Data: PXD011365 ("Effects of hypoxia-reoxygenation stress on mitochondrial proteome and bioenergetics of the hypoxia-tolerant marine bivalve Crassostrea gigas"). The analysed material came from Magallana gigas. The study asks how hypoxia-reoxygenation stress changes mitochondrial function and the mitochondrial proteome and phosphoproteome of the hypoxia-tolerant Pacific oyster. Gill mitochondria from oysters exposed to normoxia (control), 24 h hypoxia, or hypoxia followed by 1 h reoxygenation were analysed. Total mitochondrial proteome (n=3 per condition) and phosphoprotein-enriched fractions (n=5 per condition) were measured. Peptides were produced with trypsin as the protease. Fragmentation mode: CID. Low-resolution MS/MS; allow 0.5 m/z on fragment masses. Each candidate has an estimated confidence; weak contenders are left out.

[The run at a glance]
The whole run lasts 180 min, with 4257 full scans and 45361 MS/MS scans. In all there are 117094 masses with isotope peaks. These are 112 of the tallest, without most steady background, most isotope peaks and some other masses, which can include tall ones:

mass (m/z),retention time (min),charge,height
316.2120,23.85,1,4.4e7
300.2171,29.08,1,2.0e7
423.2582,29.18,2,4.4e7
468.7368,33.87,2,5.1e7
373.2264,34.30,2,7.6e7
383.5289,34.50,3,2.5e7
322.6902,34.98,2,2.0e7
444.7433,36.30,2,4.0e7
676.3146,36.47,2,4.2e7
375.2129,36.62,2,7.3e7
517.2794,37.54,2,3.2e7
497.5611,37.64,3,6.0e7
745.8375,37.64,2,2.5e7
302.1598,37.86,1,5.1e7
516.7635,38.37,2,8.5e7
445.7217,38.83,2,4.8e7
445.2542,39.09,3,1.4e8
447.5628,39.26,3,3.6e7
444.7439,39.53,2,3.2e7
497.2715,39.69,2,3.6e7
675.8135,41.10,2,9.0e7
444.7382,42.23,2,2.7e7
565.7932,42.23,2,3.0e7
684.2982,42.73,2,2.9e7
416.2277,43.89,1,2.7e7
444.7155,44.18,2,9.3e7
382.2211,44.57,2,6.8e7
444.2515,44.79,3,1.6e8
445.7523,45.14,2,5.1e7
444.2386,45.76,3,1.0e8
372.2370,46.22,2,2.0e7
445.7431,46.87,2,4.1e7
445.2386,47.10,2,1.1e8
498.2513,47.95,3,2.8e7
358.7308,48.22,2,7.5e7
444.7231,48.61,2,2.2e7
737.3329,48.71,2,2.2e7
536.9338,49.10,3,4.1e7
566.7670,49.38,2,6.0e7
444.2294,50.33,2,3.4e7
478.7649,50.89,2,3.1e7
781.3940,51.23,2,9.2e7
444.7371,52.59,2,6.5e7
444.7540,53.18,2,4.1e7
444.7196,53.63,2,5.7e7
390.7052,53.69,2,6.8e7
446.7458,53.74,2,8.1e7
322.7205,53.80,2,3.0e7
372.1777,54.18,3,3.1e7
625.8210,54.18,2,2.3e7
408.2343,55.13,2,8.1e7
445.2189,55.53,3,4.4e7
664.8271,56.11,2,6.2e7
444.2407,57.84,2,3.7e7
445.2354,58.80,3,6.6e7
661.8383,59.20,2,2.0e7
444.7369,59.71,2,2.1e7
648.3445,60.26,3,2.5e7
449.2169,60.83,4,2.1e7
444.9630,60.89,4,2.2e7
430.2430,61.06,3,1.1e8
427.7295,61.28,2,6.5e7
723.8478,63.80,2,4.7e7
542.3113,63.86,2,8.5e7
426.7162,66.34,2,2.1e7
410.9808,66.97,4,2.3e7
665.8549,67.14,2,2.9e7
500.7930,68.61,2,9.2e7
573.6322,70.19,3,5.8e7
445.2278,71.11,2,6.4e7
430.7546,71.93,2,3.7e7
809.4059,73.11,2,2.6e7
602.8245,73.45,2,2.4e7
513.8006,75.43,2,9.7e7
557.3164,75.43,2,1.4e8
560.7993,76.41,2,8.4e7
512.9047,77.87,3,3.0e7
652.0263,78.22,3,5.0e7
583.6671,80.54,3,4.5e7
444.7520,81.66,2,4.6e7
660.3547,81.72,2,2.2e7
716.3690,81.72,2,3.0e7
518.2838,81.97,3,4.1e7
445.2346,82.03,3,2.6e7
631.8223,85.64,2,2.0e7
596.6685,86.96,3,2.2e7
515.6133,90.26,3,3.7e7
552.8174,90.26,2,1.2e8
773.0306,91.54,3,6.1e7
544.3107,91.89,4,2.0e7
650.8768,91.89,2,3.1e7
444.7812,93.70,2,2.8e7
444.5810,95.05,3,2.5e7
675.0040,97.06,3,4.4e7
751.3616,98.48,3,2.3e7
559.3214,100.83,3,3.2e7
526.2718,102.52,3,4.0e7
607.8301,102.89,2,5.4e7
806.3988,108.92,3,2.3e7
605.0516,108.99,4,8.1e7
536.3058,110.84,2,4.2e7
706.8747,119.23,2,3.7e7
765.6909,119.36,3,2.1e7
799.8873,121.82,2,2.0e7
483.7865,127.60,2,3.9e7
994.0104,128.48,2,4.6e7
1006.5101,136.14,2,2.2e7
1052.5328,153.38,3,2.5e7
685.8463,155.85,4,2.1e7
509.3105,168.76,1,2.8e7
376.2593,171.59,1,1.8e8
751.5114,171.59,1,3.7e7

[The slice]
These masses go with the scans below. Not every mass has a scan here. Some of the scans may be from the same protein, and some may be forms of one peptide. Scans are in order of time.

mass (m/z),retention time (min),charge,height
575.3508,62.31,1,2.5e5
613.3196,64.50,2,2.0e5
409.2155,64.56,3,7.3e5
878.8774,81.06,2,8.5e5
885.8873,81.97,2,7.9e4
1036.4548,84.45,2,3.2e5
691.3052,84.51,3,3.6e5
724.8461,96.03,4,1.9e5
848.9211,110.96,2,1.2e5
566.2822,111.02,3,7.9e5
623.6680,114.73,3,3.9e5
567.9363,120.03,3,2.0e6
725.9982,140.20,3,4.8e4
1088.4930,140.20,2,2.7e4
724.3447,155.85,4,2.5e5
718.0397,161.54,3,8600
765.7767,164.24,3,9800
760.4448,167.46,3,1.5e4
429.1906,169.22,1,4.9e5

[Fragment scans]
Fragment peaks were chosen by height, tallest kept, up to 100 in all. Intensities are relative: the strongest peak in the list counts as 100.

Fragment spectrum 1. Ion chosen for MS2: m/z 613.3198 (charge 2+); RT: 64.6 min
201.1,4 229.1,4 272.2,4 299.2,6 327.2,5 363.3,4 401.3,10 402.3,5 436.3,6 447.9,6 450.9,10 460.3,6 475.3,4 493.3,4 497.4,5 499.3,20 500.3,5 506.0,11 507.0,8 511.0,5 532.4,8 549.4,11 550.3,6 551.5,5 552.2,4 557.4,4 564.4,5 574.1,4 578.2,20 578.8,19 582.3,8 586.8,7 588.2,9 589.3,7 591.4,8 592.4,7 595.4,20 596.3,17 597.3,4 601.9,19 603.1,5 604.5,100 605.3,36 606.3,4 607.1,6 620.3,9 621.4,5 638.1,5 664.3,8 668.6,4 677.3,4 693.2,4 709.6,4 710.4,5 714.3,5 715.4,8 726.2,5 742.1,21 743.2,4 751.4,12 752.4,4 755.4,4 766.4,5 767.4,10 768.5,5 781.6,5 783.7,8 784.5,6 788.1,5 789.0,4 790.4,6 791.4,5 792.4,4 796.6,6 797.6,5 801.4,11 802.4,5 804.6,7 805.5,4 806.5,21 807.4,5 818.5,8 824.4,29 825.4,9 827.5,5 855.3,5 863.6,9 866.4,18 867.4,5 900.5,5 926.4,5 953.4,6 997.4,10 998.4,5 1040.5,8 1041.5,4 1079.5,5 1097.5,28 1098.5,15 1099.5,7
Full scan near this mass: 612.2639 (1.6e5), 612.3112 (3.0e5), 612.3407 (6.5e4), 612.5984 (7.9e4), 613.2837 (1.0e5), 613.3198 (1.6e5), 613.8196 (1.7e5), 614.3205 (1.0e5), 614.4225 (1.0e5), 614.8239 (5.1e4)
Peaks accounted for: 436.3 is y3+ | 549.4 is y4+ | 620.3 is y5+ | 767.4 is y6+ | 824.4 is y7+ | 953.4 is y8+ | 1040.5 is y9+ | 1097.5 is y10+ | 677.3 is b7+ | 790.4 is b8+ | 1079.5 is y10-H2O+ | 588.2 is b6-H2O+ | 604.5 is p-H2O++ | 768.5 is y6+ isotope | 825.4 is y7+ isotope | 1041.5 is y9+ isotope | 1098.5 is y10+ isotope
Call: KGSEGFAINFR
Match confidence: 99%
Other contenders: none

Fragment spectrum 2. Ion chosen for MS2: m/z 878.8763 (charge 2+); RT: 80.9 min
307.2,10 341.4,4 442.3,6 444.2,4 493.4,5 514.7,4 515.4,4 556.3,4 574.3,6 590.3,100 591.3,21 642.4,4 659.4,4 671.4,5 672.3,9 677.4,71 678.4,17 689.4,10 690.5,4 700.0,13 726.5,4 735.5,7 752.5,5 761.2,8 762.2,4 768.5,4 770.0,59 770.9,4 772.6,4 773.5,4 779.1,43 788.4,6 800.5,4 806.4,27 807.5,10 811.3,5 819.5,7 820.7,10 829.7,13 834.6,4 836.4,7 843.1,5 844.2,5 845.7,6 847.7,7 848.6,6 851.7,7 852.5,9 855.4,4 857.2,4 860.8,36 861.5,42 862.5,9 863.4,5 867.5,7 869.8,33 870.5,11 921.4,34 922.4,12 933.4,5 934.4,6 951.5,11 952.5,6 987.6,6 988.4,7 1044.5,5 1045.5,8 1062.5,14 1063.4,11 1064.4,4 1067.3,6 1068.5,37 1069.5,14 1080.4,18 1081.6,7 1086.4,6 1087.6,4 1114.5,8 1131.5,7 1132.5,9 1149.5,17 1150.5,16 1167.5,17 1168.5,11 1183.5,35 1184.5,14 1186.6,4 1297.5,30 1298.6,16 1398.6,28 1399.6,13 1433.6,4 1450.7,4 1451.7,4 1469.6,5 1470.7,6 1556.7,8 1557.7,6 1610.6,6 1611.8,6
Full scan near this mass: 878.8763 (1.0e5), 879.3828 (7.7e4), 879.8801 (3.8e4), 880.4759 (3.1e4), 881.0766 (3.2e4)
Peaks accounted for: 307.2 is y2+ | 493.4 is y3+ | 590.3 is y4+ | 677.4 is y5+ | 806.4 is y6+ | 921.4 is y7+ | 1068.5 is y8+ | 1183.5 is y9+ | 1297.5 is y10+ | 1398.6 is y11+ | 700.0 is y11++ | 1469.6 is y12+ | 1556.7 is y13+ | 779.1 is y13++ | 829.7 is y14++ | 574.3 is b6+ | 689.4 is b7+ | 836.4 is b8+ | 951.5 is b9+ | 1080.4 is b10+ | 1167.5 is b11+ | 1450.7 is b13+ | 1610.6 is b14+ | 659.4 is y5-H2O+ | 788.4 is y6-H2O+ | 770.0 is y13-H2O++ | 442.3 is b5-H2O+ | 556.3 is b6-H2O+ | 671.4 is b7-H2O+ | 672.3 is b7-NH3+ | 933.4 is b9-H2O+ | 934.4 is b9-NH3+ | 1062.5 is b10-H2O+ | 1149.5 is b11-H2O+ | 1433.6 is b13-NH3+ | 869.8 is p-H2O++ | 591.3 is y4+ isotope | 678.4 is y5+ isotope | 690.5 is b7+ isotope | 807.5 is y6+ isotope | 922.4 is y7+ isotope | 952.5 is b9+ isotope | 1069.5 is y8+ isotope | 1081.6 is b10+ isotope | 1168.5 is b11+ isotope | 1184.5 is y9+ isotope | 1298.6 is y10+ isotope | 1399.6 is y11+ isotope | 1470.7 is y12+ isotope | 1557.7 is y13+ isotope | 1611.8 is b14+ isotope
Call: VTSATNDFDESPWC(+57.02)K
Match confidence: 99%
Other contenders: none

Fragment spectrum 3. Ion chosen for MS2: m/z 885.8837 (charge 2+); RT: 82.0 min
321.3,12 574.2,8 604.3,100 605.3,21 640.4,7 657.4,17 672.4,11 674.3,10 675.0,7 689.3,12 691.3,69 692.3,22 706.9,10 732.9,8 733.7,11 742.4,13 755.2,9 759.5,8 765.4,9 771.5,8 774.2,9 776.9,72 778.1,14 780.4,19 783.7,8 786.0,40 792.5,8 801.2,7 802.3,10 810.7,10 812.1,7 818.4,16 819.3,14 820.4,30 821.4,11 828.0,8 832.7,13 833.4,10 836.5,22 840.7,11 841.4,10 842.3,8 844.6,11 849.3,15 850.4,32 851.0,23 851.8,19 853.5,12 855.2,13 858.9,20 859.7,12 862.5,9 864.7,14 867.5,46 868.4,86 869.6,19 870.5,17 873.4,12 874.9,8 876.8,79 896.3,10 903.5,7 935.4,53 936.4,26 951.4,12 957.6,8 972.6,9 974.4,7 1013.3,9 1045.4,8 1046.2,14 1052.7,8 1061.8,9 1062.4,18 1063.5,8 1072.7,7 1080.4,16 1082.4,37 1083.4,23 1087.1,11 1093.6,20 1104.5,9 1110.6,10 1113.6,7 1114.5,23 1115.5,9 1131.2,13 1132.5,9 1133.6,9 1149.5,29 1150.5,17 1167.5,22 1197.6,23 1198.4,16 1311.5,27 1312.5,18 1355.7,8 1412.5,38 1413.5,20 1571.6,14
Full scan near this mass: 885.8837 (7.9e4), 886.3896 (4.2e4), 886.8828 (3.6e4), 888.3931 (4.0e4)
Compared with scan 2, the neutral mass is about 14.01 Da heavier. The peaks in common include scan 2's b6+, b7+, b9+, b10+ and b11+. Shifted by that mass: that scan's y2+ to 321.3, y4+ to 604.3, y5+ to 691.3, y6+ to 820.4, y7+ to 935.4.
Peaks accounted for: 321.3 is y2+ | 604.3 is y4+ | 691.3 is y5+ | 820.4 is y6+ | 935.4 is y7+ | 1082.4 is y8+ | 1197.6 is y9+ | 1311.5 is y10+ | 1412.5 is y11+ | 706.9 is y11++ | 742.4 is y12++ | 786.0 is y13++ | 574.2 is b6+ | 689.3 is b7+ | 951.4 is b9+ | 1080.4 is b10+ | 1167.5 is b11+ | 674.3 is y5-NH3+ | 802.3 is y6-H2O+ | 776.9 is y13-H2O++ | 818.4 is b8-H2O+ | 1062.4 is b10-H2O+ | 1149.5 is b11-H2O+ | 836.5 is y14++ or b8+ | 876.8 is p-H2O++ | 605.3 is y4+ isotope | 692.3 is y5+ isotope | 821.4 is y6+ isotope | 936.4 is y7+ isotope | 1063.5 is b10-H2O+ isotope | 1083.4 is y8+ isotope | 1150.5 is b11-H2O+ isotope | 1198.4 is y9+ isotope | 1312.5 is y10+ isotope | 1413.5 is y11+ isotope
Call: VTSATNDFDESPWC(+71.04)K
Match confidence: 75%
Other contenders: none

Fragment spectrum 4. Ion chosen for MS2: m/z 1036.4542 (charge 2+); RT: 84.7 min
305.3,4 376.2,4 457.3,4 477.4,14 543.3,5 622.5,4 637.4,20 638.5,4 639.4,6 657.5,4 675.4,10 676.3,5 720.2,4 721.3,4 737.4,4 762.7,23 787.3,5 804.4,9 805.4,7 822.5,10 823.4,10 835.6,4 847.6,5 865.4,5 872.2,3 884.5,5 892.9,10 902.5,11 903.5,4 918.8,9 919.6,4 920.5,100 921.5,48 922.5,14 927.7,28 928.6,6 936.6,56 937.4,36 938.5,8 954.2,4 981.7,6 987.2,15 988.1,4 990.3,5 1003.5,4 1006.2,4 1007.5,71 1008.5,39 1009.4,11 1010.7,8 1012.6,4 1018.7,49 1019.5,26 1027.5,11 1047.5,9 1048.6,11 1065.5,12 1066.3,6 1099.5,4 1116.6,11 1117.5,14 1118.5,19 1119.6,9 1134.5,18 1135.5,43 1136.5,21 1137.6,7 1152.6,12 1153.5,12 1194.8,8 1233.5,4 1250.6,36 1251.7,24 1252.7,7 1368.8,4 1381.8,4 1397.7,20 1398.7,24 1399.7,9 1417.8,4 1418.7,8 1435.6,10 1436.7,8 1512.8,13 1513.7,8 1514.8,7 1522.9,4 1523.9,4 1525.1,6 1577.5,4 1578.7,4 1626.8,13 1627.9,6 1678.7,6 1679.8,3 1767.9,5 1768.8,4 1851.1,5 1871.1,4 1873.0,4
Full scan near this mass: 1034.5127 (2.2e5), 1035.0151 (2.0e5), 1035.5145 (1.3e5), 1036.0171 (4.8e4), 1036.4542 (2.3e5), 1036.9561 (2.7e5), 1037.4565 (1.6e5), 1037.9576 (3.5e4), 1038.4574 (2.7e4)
Peaks accounted for: 305.3 is y3+ | 376.2 is y4+ | 477.4 is y5+ | 637.4 is y6+ | 823.4 is y7+ | 920.5 is y8+ | 1007.5 is y9+ | 1135.5 is y10+ | 1250.6 is y11+ | 1397.7 is y12+ | 1512.8 is y13+ | 1626.8 is y14+ | 892.9 is y16++ | 936.6 is y17++ | 987.2 is y18++ | 675.4 is b7+ | 822.5 is b8+ | 1065.5 is b10+ | 1152.6 is b11+ | 1435.6 is b13+ | 902.5 is y8-H2O+ | 1118.5 is y10-NH3+ | 1233.5 is y11-NH3+ | 543.3 is b6-NH3+ | 657.5 is b7-H2O+ | 804.4 is b8-H2O+ | 1047.5 is b10-H2O+ | 1048.6 is b10-NH3+ | 1134.5 is b11-H2O+ | 1417.8 is b13-H2O+ | 1418.7 is b13-NH3+ | 1578.7 is b14-NH3+ | 1678.7 is b15-H2O+ | 1027.5 is p-H2O++ | 638.5 is y6+ isotope | 676.3 is b7+ isotope | 921.5 is y8+ isotope | 1008.5 is y9+ isotope | 1066.3 is b10+ isotope | 1119.6 is y10-NH3+ isotope | 1136.5 is y10+ isotope | 1251.7 is y11+ isotope | 1436.7 is b13+ isotope | 1513.7 is y13+ isotope | 1627.9 is y14+ isotope
Call: VTSGTNDFDQSPWC(+57.02)TATGK
Match confidence: 99%
Other contenders: none

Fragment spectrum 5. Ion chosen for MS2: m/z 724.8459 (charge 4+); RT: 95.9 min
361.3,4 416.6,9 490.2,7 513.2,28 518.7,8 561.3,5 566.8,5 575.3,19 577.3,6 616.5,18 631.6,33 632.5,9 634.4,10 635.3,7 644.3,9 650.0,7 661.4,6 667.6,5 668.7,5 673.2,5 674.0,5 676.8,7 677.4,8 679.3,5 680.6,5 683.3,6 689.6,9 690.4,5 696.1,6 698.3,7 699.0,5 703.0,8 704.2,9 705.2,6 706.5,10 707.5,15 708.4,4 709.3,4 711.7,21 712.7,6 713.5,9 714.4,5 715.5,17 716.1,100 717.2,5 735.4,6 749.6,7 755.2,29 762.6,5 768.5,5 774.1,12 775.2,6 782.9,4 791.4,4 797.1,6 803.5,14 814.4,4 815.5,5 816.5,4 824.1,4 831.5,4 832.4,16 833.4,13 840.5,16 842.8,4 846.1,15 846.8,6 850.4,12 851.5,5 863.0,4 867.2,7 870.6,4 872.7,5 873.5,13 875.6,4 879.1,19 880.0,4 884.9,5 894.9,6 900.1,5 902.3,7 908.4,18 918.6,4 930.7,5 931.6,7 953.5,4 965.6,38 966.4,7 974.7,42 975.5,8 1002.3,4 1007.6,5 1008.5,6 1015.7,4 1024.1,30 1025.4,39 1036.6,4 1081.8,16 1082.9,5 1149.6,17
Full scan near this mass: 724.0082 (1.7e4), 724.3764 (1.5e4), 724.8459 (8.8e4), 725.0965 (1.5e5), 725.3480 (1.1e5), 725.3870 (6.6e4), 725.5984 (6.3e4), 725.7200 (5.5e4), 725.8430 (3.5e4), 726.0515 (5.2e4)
Peaks accounted for: 361.3 is y3+ | 490.2 is y4+ | 577.3 is y5+ | 634.4 is y6+ | 735.4 is y7+ | 850.4 is y8+ | 1036.6 is y10+ | 715.5 is b6+ | 873.5 is b15++ | 974.7 is b17++ | 1024.1 is b18++ | 1081.8 is b19++ | 755.2 is b20+++ | 774.1 is b21+++ | 908.4 is b25+++ | 832.4 is y8-H2O+ | 965.6 is b17-H2O++ | 851.5 is y8+ isotope
Call: VKNEMLTSLQTHFTDDSVDTGSEVSR
Match confidence: 99%
Other contenders: none

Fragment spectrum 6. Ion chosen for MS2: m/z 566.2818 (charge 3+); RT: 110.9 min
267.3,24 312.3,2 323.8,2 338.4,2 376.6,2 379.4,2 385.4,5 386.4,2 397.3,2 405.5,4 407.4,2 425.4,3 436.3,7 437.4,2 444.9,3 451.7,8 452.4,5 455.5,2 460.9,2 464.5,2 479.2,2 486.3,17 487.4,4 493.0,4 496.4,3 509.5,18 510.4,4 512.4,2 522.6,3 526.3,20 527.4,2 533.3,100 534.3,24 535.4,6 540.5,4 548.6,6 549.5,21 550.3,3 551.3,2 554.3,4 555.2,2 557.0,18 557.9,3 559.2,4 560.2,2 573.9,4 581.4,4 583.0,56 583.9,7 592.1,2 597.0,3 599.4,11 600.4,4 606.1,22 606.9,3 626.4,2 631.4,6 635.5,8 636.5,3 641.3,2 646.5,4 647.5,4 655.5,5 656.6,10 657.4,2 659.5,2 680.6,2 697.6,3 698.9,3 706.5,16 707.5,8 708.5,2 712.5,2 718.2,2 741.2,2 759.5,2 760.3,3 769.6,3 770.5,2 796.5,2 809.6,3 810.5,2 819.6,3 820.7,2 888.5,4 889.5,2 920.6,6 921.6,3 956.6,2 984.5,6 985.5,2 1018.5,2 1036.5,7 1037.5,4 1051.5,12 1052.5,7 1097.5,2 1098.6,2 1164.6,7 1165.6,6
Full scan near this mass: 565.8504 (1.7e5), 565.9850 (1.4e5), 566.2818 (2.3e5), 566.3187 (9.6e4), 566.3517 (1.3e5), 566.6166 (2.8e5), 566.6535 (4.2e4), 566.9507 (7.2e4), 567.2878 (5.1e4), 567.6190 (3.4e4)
Peaks accounted for: 533.3 is y5+ | 267.3 is y5++ | 646.5 is y6+ | 606.1 is y10++ | 486.3 is b4+ | 759.5 is b6+ | 888.5 is b7+ | 1051.5 is b8+ | 526.3 is b8++ | 1164.6 is b9+ | 583.0 is b9++ | 631.4 is b10++ | 487.4 is b4+ isotope | 534.3 is y5+ isotope | 889.5 is b7+ isotope | 1052.5 is b8+ isotope | 1165.6 is b9+ isotope
Call: KLEDSWEYLPGGFR
Match confidence: 99%
Other contenders: none

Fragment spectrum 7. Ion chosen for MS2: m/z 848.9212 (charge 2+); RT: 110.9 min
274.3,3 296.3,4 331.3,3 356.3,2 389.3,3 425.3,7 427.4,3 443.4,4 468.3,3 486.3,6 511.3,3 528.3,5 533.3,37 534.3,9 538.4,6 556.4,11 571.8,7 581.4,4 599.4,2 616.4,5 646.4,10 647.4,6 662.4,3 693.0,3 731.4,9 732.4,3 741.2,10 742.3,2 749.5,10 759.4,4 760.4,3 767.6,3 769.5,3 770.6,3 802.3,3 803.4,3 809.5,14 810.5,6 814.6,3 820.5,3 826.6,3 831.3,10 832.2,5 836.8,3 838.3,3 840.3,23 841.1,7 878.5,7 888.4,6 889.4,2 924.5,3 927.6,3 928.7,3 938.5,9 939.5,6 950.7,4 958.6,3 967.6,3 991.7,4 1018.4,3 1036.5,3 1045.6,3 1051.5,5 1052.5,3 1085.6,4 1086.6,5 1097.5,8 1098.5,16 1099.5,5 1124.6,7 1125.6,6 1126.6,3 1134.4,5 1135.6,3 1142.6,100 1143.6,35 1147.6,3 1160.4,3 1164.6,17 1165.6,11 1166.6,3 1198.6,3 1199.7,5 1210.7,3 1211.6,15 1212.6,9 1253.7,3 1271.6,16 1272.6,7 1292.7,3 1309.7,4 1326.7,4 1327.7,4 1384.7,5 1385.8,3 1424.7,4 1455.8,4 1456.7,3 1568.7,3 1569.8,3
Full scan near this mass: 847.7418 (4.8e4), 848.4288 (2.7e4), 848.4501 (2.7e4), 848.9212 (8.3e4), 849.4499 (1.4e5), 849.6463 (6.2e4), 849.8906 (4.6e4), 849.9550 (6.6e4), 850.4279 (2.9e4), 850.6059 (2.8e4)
The same neutral mass as scan 6, in a different charge state and at about the same time. Shared peaks include scan 6's b4+, b6+, b7+, b8+, b9+, y5+ and y6+.
Peaks accounted for: 533.3 is y5+ | 646.4 is y6+ | 809.5 is y7+ | 938.5 is y8+ | 1124.6 is y9+ | 1211.6 is y10+ | 1326.7 is y11+ | 1455.8 is y12+ | 486.3 is b4+ | 759.4 is b6+ | 888.4 is b7+ | 1051.5 is b8+ | 1164.6 is b9+ | 468.3 is b4-H2O+ | 556.4 is b5-NH3+ | 1147.6 is b9-NH3+ | 731.4 is a6+ | 840.3 is p-H2O++ | 534.3 is y5+ isotope | 647.4 is y6+ isotope | 760.4 is b6+ isotope | 810.5 is y7+ isotope | 889.4 is b7+ isotope | 939.5 is y8+ isotope | 1052.5 is b8+ isotope | 1125.6 is y9+ isotope | 1165.6 is b9+ isotope | 1212.6 is y10+ isotope | 1456.7 is y12+ isotope
Call: KLEDSWEYLPGGFR
Match confidence: 99%
Other contenders: none

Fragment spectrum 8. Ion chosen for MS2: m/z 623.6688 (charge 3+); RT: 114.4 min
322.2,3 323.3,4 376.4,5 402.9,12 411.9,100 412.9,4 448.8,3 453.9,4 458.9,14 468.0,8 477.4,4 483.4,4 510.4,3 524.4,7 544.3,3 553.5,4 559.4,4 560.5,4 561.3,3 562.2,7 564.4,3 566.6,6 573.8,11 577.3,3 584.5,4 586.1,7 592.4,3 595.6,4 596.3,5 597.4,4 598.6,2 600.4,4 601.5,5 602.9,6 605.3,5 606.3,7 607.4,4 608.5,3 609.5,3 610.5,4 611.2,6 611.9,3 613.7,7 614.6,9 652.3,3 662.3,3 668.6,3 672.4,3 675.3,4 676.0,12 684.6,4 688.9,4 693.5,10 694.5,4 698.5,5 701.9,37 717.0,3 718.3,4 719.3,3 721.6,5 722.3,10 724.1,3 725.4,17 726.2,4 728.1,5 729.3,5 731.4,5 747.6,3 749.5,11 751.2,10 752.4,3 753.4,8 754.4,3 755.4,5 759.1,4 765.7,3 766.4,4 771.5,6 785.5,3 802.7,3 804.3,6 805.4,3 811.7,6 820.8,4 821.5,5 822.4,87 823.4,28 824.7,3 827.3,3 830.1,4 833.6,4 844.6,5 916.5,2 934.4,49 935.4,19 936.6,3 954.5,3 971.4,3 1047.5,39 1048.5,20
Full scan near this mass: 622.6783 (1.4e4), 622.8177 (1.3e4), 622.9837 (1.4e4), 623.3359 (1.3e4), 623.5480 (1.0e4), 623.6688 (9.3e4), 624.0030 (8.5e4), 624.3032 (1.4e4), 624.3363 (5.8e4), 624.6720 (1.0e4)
Peaks accounted for: 725.4 is y7+ | 822.4 is y8+ | 411.9 is y8++ | 771.5 is b7+ | 934.4 is b8+ | 1047.5 is b9+ | 458.9 is b8-H2O++ | 823.4 is y8+ isotope | 1048.5 is b9+ isotope
Call: IPQPFTSYIPN(+0.98)GLHVGK
Match confidence: 90%
Other contenders: none

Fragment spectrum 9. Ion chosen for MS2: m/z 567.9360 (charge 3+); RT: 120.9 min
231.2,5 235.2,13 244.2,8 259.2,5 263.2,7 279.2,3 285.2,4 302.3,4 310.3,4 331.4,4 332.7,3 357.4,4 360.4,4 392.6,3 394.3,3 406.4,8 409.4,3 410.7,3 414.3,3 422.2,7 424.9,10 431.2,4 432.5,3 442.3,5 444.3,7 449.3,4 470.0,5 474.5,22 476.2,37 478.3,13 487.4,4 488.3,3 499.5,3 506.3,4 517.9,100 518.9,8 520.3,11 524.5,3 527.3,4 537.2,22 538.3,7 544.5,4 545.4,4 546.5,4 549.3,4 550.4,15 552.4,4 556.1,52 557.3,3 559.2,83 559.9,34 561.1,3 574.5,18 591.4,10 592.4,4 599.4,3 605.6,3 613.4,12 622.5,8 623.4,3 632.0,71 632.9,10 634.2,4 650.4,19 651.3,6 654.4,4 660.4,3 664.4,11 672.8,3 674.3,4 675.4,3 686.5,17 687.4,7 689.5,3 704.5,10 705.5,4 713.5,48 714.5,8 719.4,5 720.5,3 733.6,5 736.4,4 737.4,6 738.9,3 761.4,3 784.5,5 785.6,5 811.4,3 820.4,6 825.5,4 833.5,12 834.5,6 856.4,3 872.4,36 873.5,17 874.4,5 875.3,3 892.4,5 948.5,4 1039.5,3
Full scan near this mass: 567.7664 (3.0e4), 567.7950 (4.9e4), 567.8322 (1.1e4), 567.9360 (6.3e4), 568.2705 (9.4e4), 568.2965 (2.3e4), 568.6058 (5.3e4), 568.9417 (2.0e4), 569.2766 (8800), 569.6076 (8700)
Peaks accounted for: no assignments
Call: unknown

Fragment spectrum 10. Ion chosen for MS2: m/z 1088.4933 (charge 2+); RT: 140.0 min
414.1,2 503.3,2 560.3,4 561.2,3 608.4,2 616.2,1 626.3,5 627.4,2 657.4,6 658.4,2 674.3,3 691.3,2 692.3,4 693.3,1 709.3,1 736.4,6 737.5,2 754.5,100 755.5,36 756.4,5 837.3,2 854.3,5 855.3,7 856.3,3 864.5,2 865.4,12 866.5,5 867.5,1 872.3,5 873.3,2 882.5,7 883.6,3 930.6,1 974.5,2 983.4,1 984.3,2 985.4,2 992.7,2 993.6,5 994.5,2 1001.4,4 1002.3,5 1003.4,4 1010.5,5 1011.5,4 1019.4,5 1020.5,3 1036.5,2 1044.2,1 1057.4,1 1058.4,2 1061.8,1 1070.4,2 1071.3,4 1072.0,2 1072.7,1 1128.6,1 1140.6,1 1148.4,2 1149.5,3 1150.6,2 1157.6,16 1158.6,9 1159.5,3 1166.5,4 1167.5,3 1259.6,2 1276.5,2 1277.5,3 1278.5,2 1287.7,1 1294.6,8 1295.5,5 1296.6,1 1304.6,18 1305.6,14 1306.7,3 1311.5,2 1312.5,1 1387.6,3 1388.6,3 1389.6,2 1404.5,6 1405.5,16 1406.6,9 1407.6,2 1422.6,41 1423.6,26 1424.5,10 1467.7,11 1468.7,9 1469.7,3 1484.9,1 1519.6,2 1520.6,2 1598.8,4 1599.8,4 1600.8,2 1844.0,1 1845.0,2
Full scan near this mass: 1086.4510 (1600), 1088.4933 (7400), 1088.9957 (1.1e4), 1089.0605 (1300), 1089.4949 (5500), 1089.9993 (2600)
Peaks accounted for: 503.3 is y5+ | 657.4 is y7+ | 754.5 is y8+ | 882.5 is y9+ | 1010.5 is y10+ | 1157.6 is y11+ | 1304.6 is y12+ | 1467.7 is y13+ | 1598.8 is y14+ | 872.3 is b8+ | 1019.4 is b9+ | 1166.5 is b10+ | 1294.6 is b11+ | 1422.6 is b12+ | 736.4 is y8-H2O+ | 865.4 is y9-NH3+ | 993.6 is y10-NH3+ | 692.3 is b7-NH3+ | 854.3 is b8-H2O+ | 855.3 is b8-NH3+ | 1001.4 is b9-H2O+ | 1002.3 is b9-NH3+ | 1149.5 is b10-NH3+ | 1276.5 is b11-H2O+ | 1277.5 is b11-NH3+ | 1404.5 is b12-H2O+ | 1405.5 is b12-NH3+ | 1599.8 is b14-NH3+ | 658.4 is y7+ isotope | 693.3 is b7-NH3+ isotope | 737.5 is y8-H2O+ isotope | 755.5 is y8+ isotope | 856.3 is b8-NH3+ isotope | 866.5 is y9-NH3+ isotope | 873.3 is b8+ isotope | 883.6 is y9+ isotope | 994.5 is y10-NH3+ isotope | 1003.4 is b9-NH3+ isotope | 1011.5 is y10+ isotope | 1020.5 is b9+ isotope | 1150.6 is b10-NH3+ isotope | 1158.6 is y11+ isotope | 1167.5 is b10+ isotope | 1278.5 is b11-NH3+ isotope | 1295.5 is b11+ isotope | 1305.6 is y12+ isotope | 1406.6 is b12-NH3+ isotope | 1423.6 is b12+ isotope | 1468.7 is y13+ isotope | 1600.8 is b14-NH3+ isotope
Call: SGGDNFMYFFQQPPGGLGEK
Match confidence: 99%
Other contenders: none

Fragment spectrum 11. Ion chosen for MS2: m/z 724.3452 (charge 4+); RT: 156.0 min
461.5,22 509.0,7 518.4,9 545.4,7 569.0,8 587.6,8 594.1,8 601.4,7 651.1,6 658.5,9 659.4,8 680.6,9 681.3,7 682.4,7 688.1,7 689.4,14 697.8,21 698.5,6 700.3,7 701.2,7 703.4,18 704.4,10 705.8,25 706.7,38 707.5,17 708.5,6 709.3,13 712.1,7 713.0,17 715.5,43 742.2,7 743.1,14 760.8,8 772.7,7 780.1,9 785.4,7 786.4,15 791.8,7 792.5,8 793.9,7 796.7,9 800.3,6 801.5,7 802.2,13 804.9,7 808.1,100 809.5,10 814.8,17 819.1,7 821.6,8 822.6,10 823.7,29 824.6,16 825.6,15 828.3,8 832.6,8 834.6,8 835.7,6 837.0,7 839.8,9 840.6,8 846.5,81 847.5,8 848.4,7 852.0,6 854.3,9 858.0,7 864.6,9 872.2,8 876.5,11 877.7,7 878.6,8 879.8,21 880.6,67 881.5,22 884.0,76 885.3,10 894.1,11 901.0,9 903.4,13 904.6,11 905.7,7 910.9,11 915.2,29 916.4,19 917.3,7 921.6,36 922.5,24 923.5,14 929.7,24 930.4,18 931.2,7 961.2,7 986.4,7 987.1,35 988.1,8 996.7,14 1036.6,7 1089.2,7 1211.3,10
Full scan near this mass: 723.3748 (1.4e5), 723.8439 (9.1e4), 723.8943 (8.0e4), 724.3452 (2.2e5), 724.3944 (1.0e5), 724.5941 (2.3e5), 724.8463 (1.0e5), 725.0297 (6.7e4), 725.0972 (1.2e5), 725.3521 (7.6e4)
Peaks accounted for: 822.6 is y8+ | 921.6 is y9+ | 461.5 is y9++ | 996.7 is y18++ | 715.5 is b6+ | 698.5 is b6-NH3+ | 922.5 is y9+ isotope
Call: VKNEMLTSLQTYFTDDSVDTGSEVSK
Match confidence: 90%
Other contenders: none

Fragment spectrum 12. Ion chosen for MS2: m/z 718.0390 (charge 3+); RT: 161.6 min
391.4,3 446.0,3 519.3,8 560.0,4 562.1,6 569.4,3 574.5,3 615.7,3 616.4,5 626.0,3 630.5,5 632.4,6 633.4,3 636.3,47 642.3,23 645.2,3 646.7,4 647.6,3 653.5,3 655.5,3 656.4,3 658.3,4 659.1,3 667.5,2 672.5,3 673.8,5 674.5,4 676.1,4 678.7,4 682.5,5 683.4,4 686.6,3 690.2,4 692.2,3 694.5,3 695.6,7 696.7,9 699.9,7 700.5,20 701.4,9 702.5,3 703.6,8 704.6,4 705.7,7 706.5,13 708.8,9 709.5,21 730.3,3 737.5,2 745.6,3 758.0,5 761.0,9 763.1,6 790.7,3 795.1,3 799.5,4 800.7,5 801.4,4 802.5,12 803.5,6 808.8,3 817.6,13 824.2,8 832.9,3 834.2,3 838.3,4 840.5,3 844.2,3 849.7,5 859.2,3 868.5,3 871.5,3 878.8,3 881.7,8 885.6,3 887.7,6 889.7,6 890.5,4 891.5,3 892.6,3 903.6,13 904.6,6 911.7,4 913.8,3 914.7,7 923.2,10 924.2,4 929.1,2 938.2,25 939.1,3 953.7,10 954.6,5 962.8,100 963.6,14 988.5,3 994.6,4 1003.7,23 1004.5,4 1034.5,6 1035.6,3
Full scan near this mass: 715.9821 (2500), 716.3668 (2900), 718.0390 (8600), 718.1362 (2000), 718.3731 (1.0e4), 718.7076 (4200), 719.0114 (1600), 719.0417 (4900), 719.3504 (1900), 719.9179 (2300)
Peaks accounted for: 519.3 is y4+ | 632.4 is y5+ | 745.6 is y6+ | 802.5 is y7+ | 903.6 is y8+ | 1034.5 is y9+ | 962.8 is y17++ | 761.0 is b14++ | 817.6 is b15++ | 938.2 is b17++ | 1003.7 is b18++ | 953.7 is y17-H2O++ | 633.4 is y5+ isotope | 803.5 is y7+ isotope | 904.6 is y8+ isotope | 1035.6 is y9+ isotope
Call: DLPETTAYNLMTGLLQLMK
Match confidence: 99%
Other contenders: none

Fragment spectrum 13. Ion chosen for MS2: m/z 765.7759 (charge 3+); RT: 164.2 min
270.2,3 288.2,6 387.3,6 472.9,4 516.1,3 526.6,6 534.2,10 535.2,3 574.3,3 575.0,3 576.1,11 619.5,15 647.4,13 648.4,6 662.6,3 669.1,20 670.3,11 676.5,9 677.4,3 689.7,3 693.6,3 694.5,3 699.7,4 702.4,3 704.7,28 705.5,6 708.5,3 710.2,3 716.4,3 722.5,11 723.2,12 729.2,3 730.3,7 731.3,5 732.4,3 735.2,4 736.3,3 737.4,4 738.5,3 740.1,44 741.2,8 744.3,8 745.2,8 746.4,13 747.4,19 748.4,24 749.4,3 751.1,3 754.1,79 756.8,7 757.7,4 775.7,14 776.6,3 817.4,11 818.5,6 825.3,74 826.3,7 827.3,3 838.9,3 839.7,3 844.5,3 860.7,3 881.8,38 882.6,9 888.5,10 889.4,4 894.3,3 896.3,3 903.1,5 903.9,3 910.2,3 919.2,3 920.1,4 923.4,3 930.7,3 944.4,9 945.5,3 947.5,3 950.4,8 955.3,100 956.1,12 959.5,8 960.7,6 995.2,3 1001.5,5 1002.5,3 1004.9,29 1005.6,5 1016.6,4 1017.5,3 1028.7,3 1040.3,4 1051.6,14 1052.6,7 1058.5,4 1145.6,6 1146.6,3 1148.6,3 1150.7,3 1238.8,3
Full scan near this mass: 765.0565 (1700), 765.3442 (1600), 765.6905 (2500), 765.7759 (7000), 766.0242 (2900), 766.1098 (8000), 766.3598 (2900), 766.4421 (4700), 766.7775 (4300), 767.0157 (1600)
Peaks accounted for: 694.5 is y6+ | 1051.6 is y9+ | 1150.7 is y10+ | 576.1 is y10++ | 619.5 is y11++ | 669.1 is y12++ | 704.7 is y13++ | 740.1 is y14++ | 775.7 is y15++ | 825.3 is y16++ | 881.8 is y17++ | 955.3 is y18++ | 1004.9 is y19++ | 723.2 is y21+++ | 288.2 is b3+ | 387.3 is b4+ | 534.2 is b5+ | 647.4 is b6+ | 746.4 is b7+ | 817.4 is b8+ | 888.5 is b9+ | 959.5 is b10+ | 1145.6 is b12+ | 676.5 is y6-H2O+ | 535.2 is b5+ isotope | 648.4 is b6+ isotope | 818.5 is b8+ isotope | 889.4 is b9+ isotope | 960.7 is b10+ isotope | 1052.6 is y9+ isotope | 1146.6 is b12+ isotope
Call: (+42.01)-SSAVM(+15.99)IVAAAVSVPFIAILLHK
Match confidence: 99%
Other contenders: none

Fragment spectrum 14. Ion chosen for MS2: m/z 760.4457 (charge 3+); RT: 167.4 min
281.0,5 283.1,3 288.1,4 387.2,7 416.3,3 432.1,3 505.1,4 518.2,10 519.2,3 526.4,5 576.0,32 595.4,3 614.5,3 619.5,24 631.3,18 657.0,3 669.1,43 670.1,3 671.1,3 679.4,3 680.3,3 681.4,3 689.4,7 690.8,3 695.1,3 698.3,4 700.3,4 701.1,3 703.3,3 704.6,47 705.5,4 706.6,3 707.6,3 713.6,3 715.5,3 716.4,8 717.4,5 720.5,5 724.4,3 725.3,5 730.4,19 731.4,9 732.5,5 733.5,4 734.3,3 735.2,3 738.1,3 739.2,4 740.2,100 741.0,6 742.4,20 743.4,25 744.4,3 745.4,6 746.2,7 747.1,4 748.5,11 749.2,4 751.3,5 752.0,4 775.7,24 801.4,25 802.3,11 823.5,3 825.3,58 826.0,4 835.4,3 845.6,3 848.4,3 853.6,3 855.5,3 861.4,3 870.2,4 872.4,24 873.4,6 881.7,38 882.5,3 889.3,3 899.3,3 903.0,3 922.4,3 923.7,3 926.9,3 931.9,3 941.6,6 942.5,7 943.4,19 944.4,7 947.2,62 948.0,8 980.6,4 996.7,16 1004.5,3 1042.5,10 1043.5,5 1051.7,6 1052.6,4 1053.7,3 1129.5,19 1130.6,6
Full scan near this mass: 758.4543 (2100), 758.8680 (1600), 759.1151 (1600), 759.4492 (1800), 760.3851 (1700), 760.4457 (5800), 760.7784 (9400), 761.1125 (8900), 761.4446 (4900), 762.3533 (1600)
Compared with scan 13, the neutral mass is about 15.99 Da lighter. Recurring here: scan 13's y10++, y11++, y12++, y13++, y14++, y15++, y16++ and y17++. Shifted by that mass: scan 13's b5+ to 518.2, b6+ to 631.3, b7+ to 730.4, b8+ to 801.4, b9+ to 872.4.
Peaks accounted for: 1051.7 is y9+ | 576.0 is y10++ | 619.5 is y11++ | 669.1 is y12++ | 704.6 is y13++ | 740.2 is y14++ | 775.7 is y15++ | 825.3 is y16++ | 881.7 is y17++ | 947.2 is y18++ | 996.7 is y19++ | 288.1 is b3+ | 387.2 is b4+ | 518.2 is b5+ | 631.3 is b6+ | 730.4 is b7+ | 801.4 is b8+ | 872.4 is b9+ | 943.4 is b10+ | 1042.5 is b11+ | 1129.5 is b12+ | 519.2 is b5+ isotope | 731.4 is b7+ isotope | 802.3 is b8+ isotope | 873.4 is b9+ isotope | 944.4 is b10+ isotope | 1043.5 is b11+ isotope | 1052.6 is y9+ isotope | 1130.6 is b12+ isotope
Call: (+42.01)-SSAVMIVAAAVSVPFIAILLHK
Match confidence: 99%
Other contenders: none

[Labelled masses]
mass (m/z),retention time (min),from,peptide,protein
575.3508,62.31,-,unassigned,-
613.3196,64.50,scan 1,KGSEGFAINFR,Galectin domain-containing protein (A0A8W8I6M7)
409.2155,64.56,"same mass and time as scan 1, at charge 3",KGSEGFAINFR,Galectin domain-containing protein (A0A8W8I6M7)
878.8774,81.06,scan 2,VTSATNDFDESPWC(+57.02)K,a variant or close relative of Tetraspanin (A0A8W8KLV3)
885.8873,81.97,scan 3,VTSATNDFDESPWC(+71.04)K (uncertain),"a variant or close relative of Tetraspanin (A0A8W8KLV3), if the peptide is right"
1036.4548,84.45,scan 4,VTSGTNDFDQSPWC(+57.02)TATGK,Tetraspanin (A0A8W8KLV3)
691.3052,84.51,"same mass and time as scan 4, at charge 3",VTSGTNDFDQSPWC(+57.02)TATGK,Tetraspanin (A0A8W8KLV3)
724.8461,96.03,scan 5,VKNEMLTSLQTHFTDDSVDTGSEVSR,Tetraspanin (A0A8W8KLV3)
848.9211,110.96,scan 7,KLEDSWEYLPGGFR,Galectin domain-containing protein (A0A8W8I6M7)
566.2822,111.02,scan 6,KLEDSWEYLPGGFR,Galectin domain-containing protein (A0A8W8I6M7)
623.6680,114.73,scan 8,IPQPFTSYIPN(+0.98)GLHVGK,Galectin domain-containing protein (A0A8W8I6M7)
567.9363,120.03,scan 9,unassigned,-
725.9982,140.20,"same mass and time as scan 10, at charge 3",SGGDNFMYFFQQPPGGLGEK,Glycosyltransferase 2-like domain-containing protein (A0A8W8LL96)
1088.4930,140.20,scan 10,SGGDNFMYFFQQPPGGLGEK,Glycosyltransferase 2-like domain-containing protein (A0A8W8LL96)
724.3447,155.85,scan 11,VKNEMLTSLQTYFTDDSVDTGSEVSK,a variant or close relative of Tetraspanin (A0A8W8KLV3)
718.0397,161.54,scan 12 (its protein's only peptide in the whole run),DLPETTAYNLMTGLLQLMK,PPPDE domain-containing protein (A0A8W8MNH3) (rests on one peptide)
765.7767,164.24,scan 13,(+42.01)-SSAVM(+15.99)IVAAAVSVPFIAILLHK,Glycosyltransferase 2-like domain-containing protein (A0A8W8LL96)
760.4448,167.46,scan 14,(+42.01)-SSAVMIVAAAVSVPFIAILLHK,Glycosyltransferase 2-like domain-containing protein (A0A8W8LL96)
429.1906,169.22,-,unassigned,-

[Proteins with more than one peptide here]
- Scans 1, 6, 7 and 8: 3 peptides of Galectin domain-containing protein (A0A8W8I6M7, Magallana gigas). These scans cover residues 8-24, 420-433 and 446-456 of its 555 residues.
- Scans 2, 4, 5 and 11: 4 peptides of Tetraspanin (A0A8W8KLV3, Magallana gigas) or of its close relatives. Scan 3 may belong here too.
- Scans 10, 13 and 14: 2 peptides of Glycosyltransferase 2-like domain-containing protein (A0A8W8LL96, Magallana gigas). These scans cover residues 2-23 and 108-127 of its 511 residues.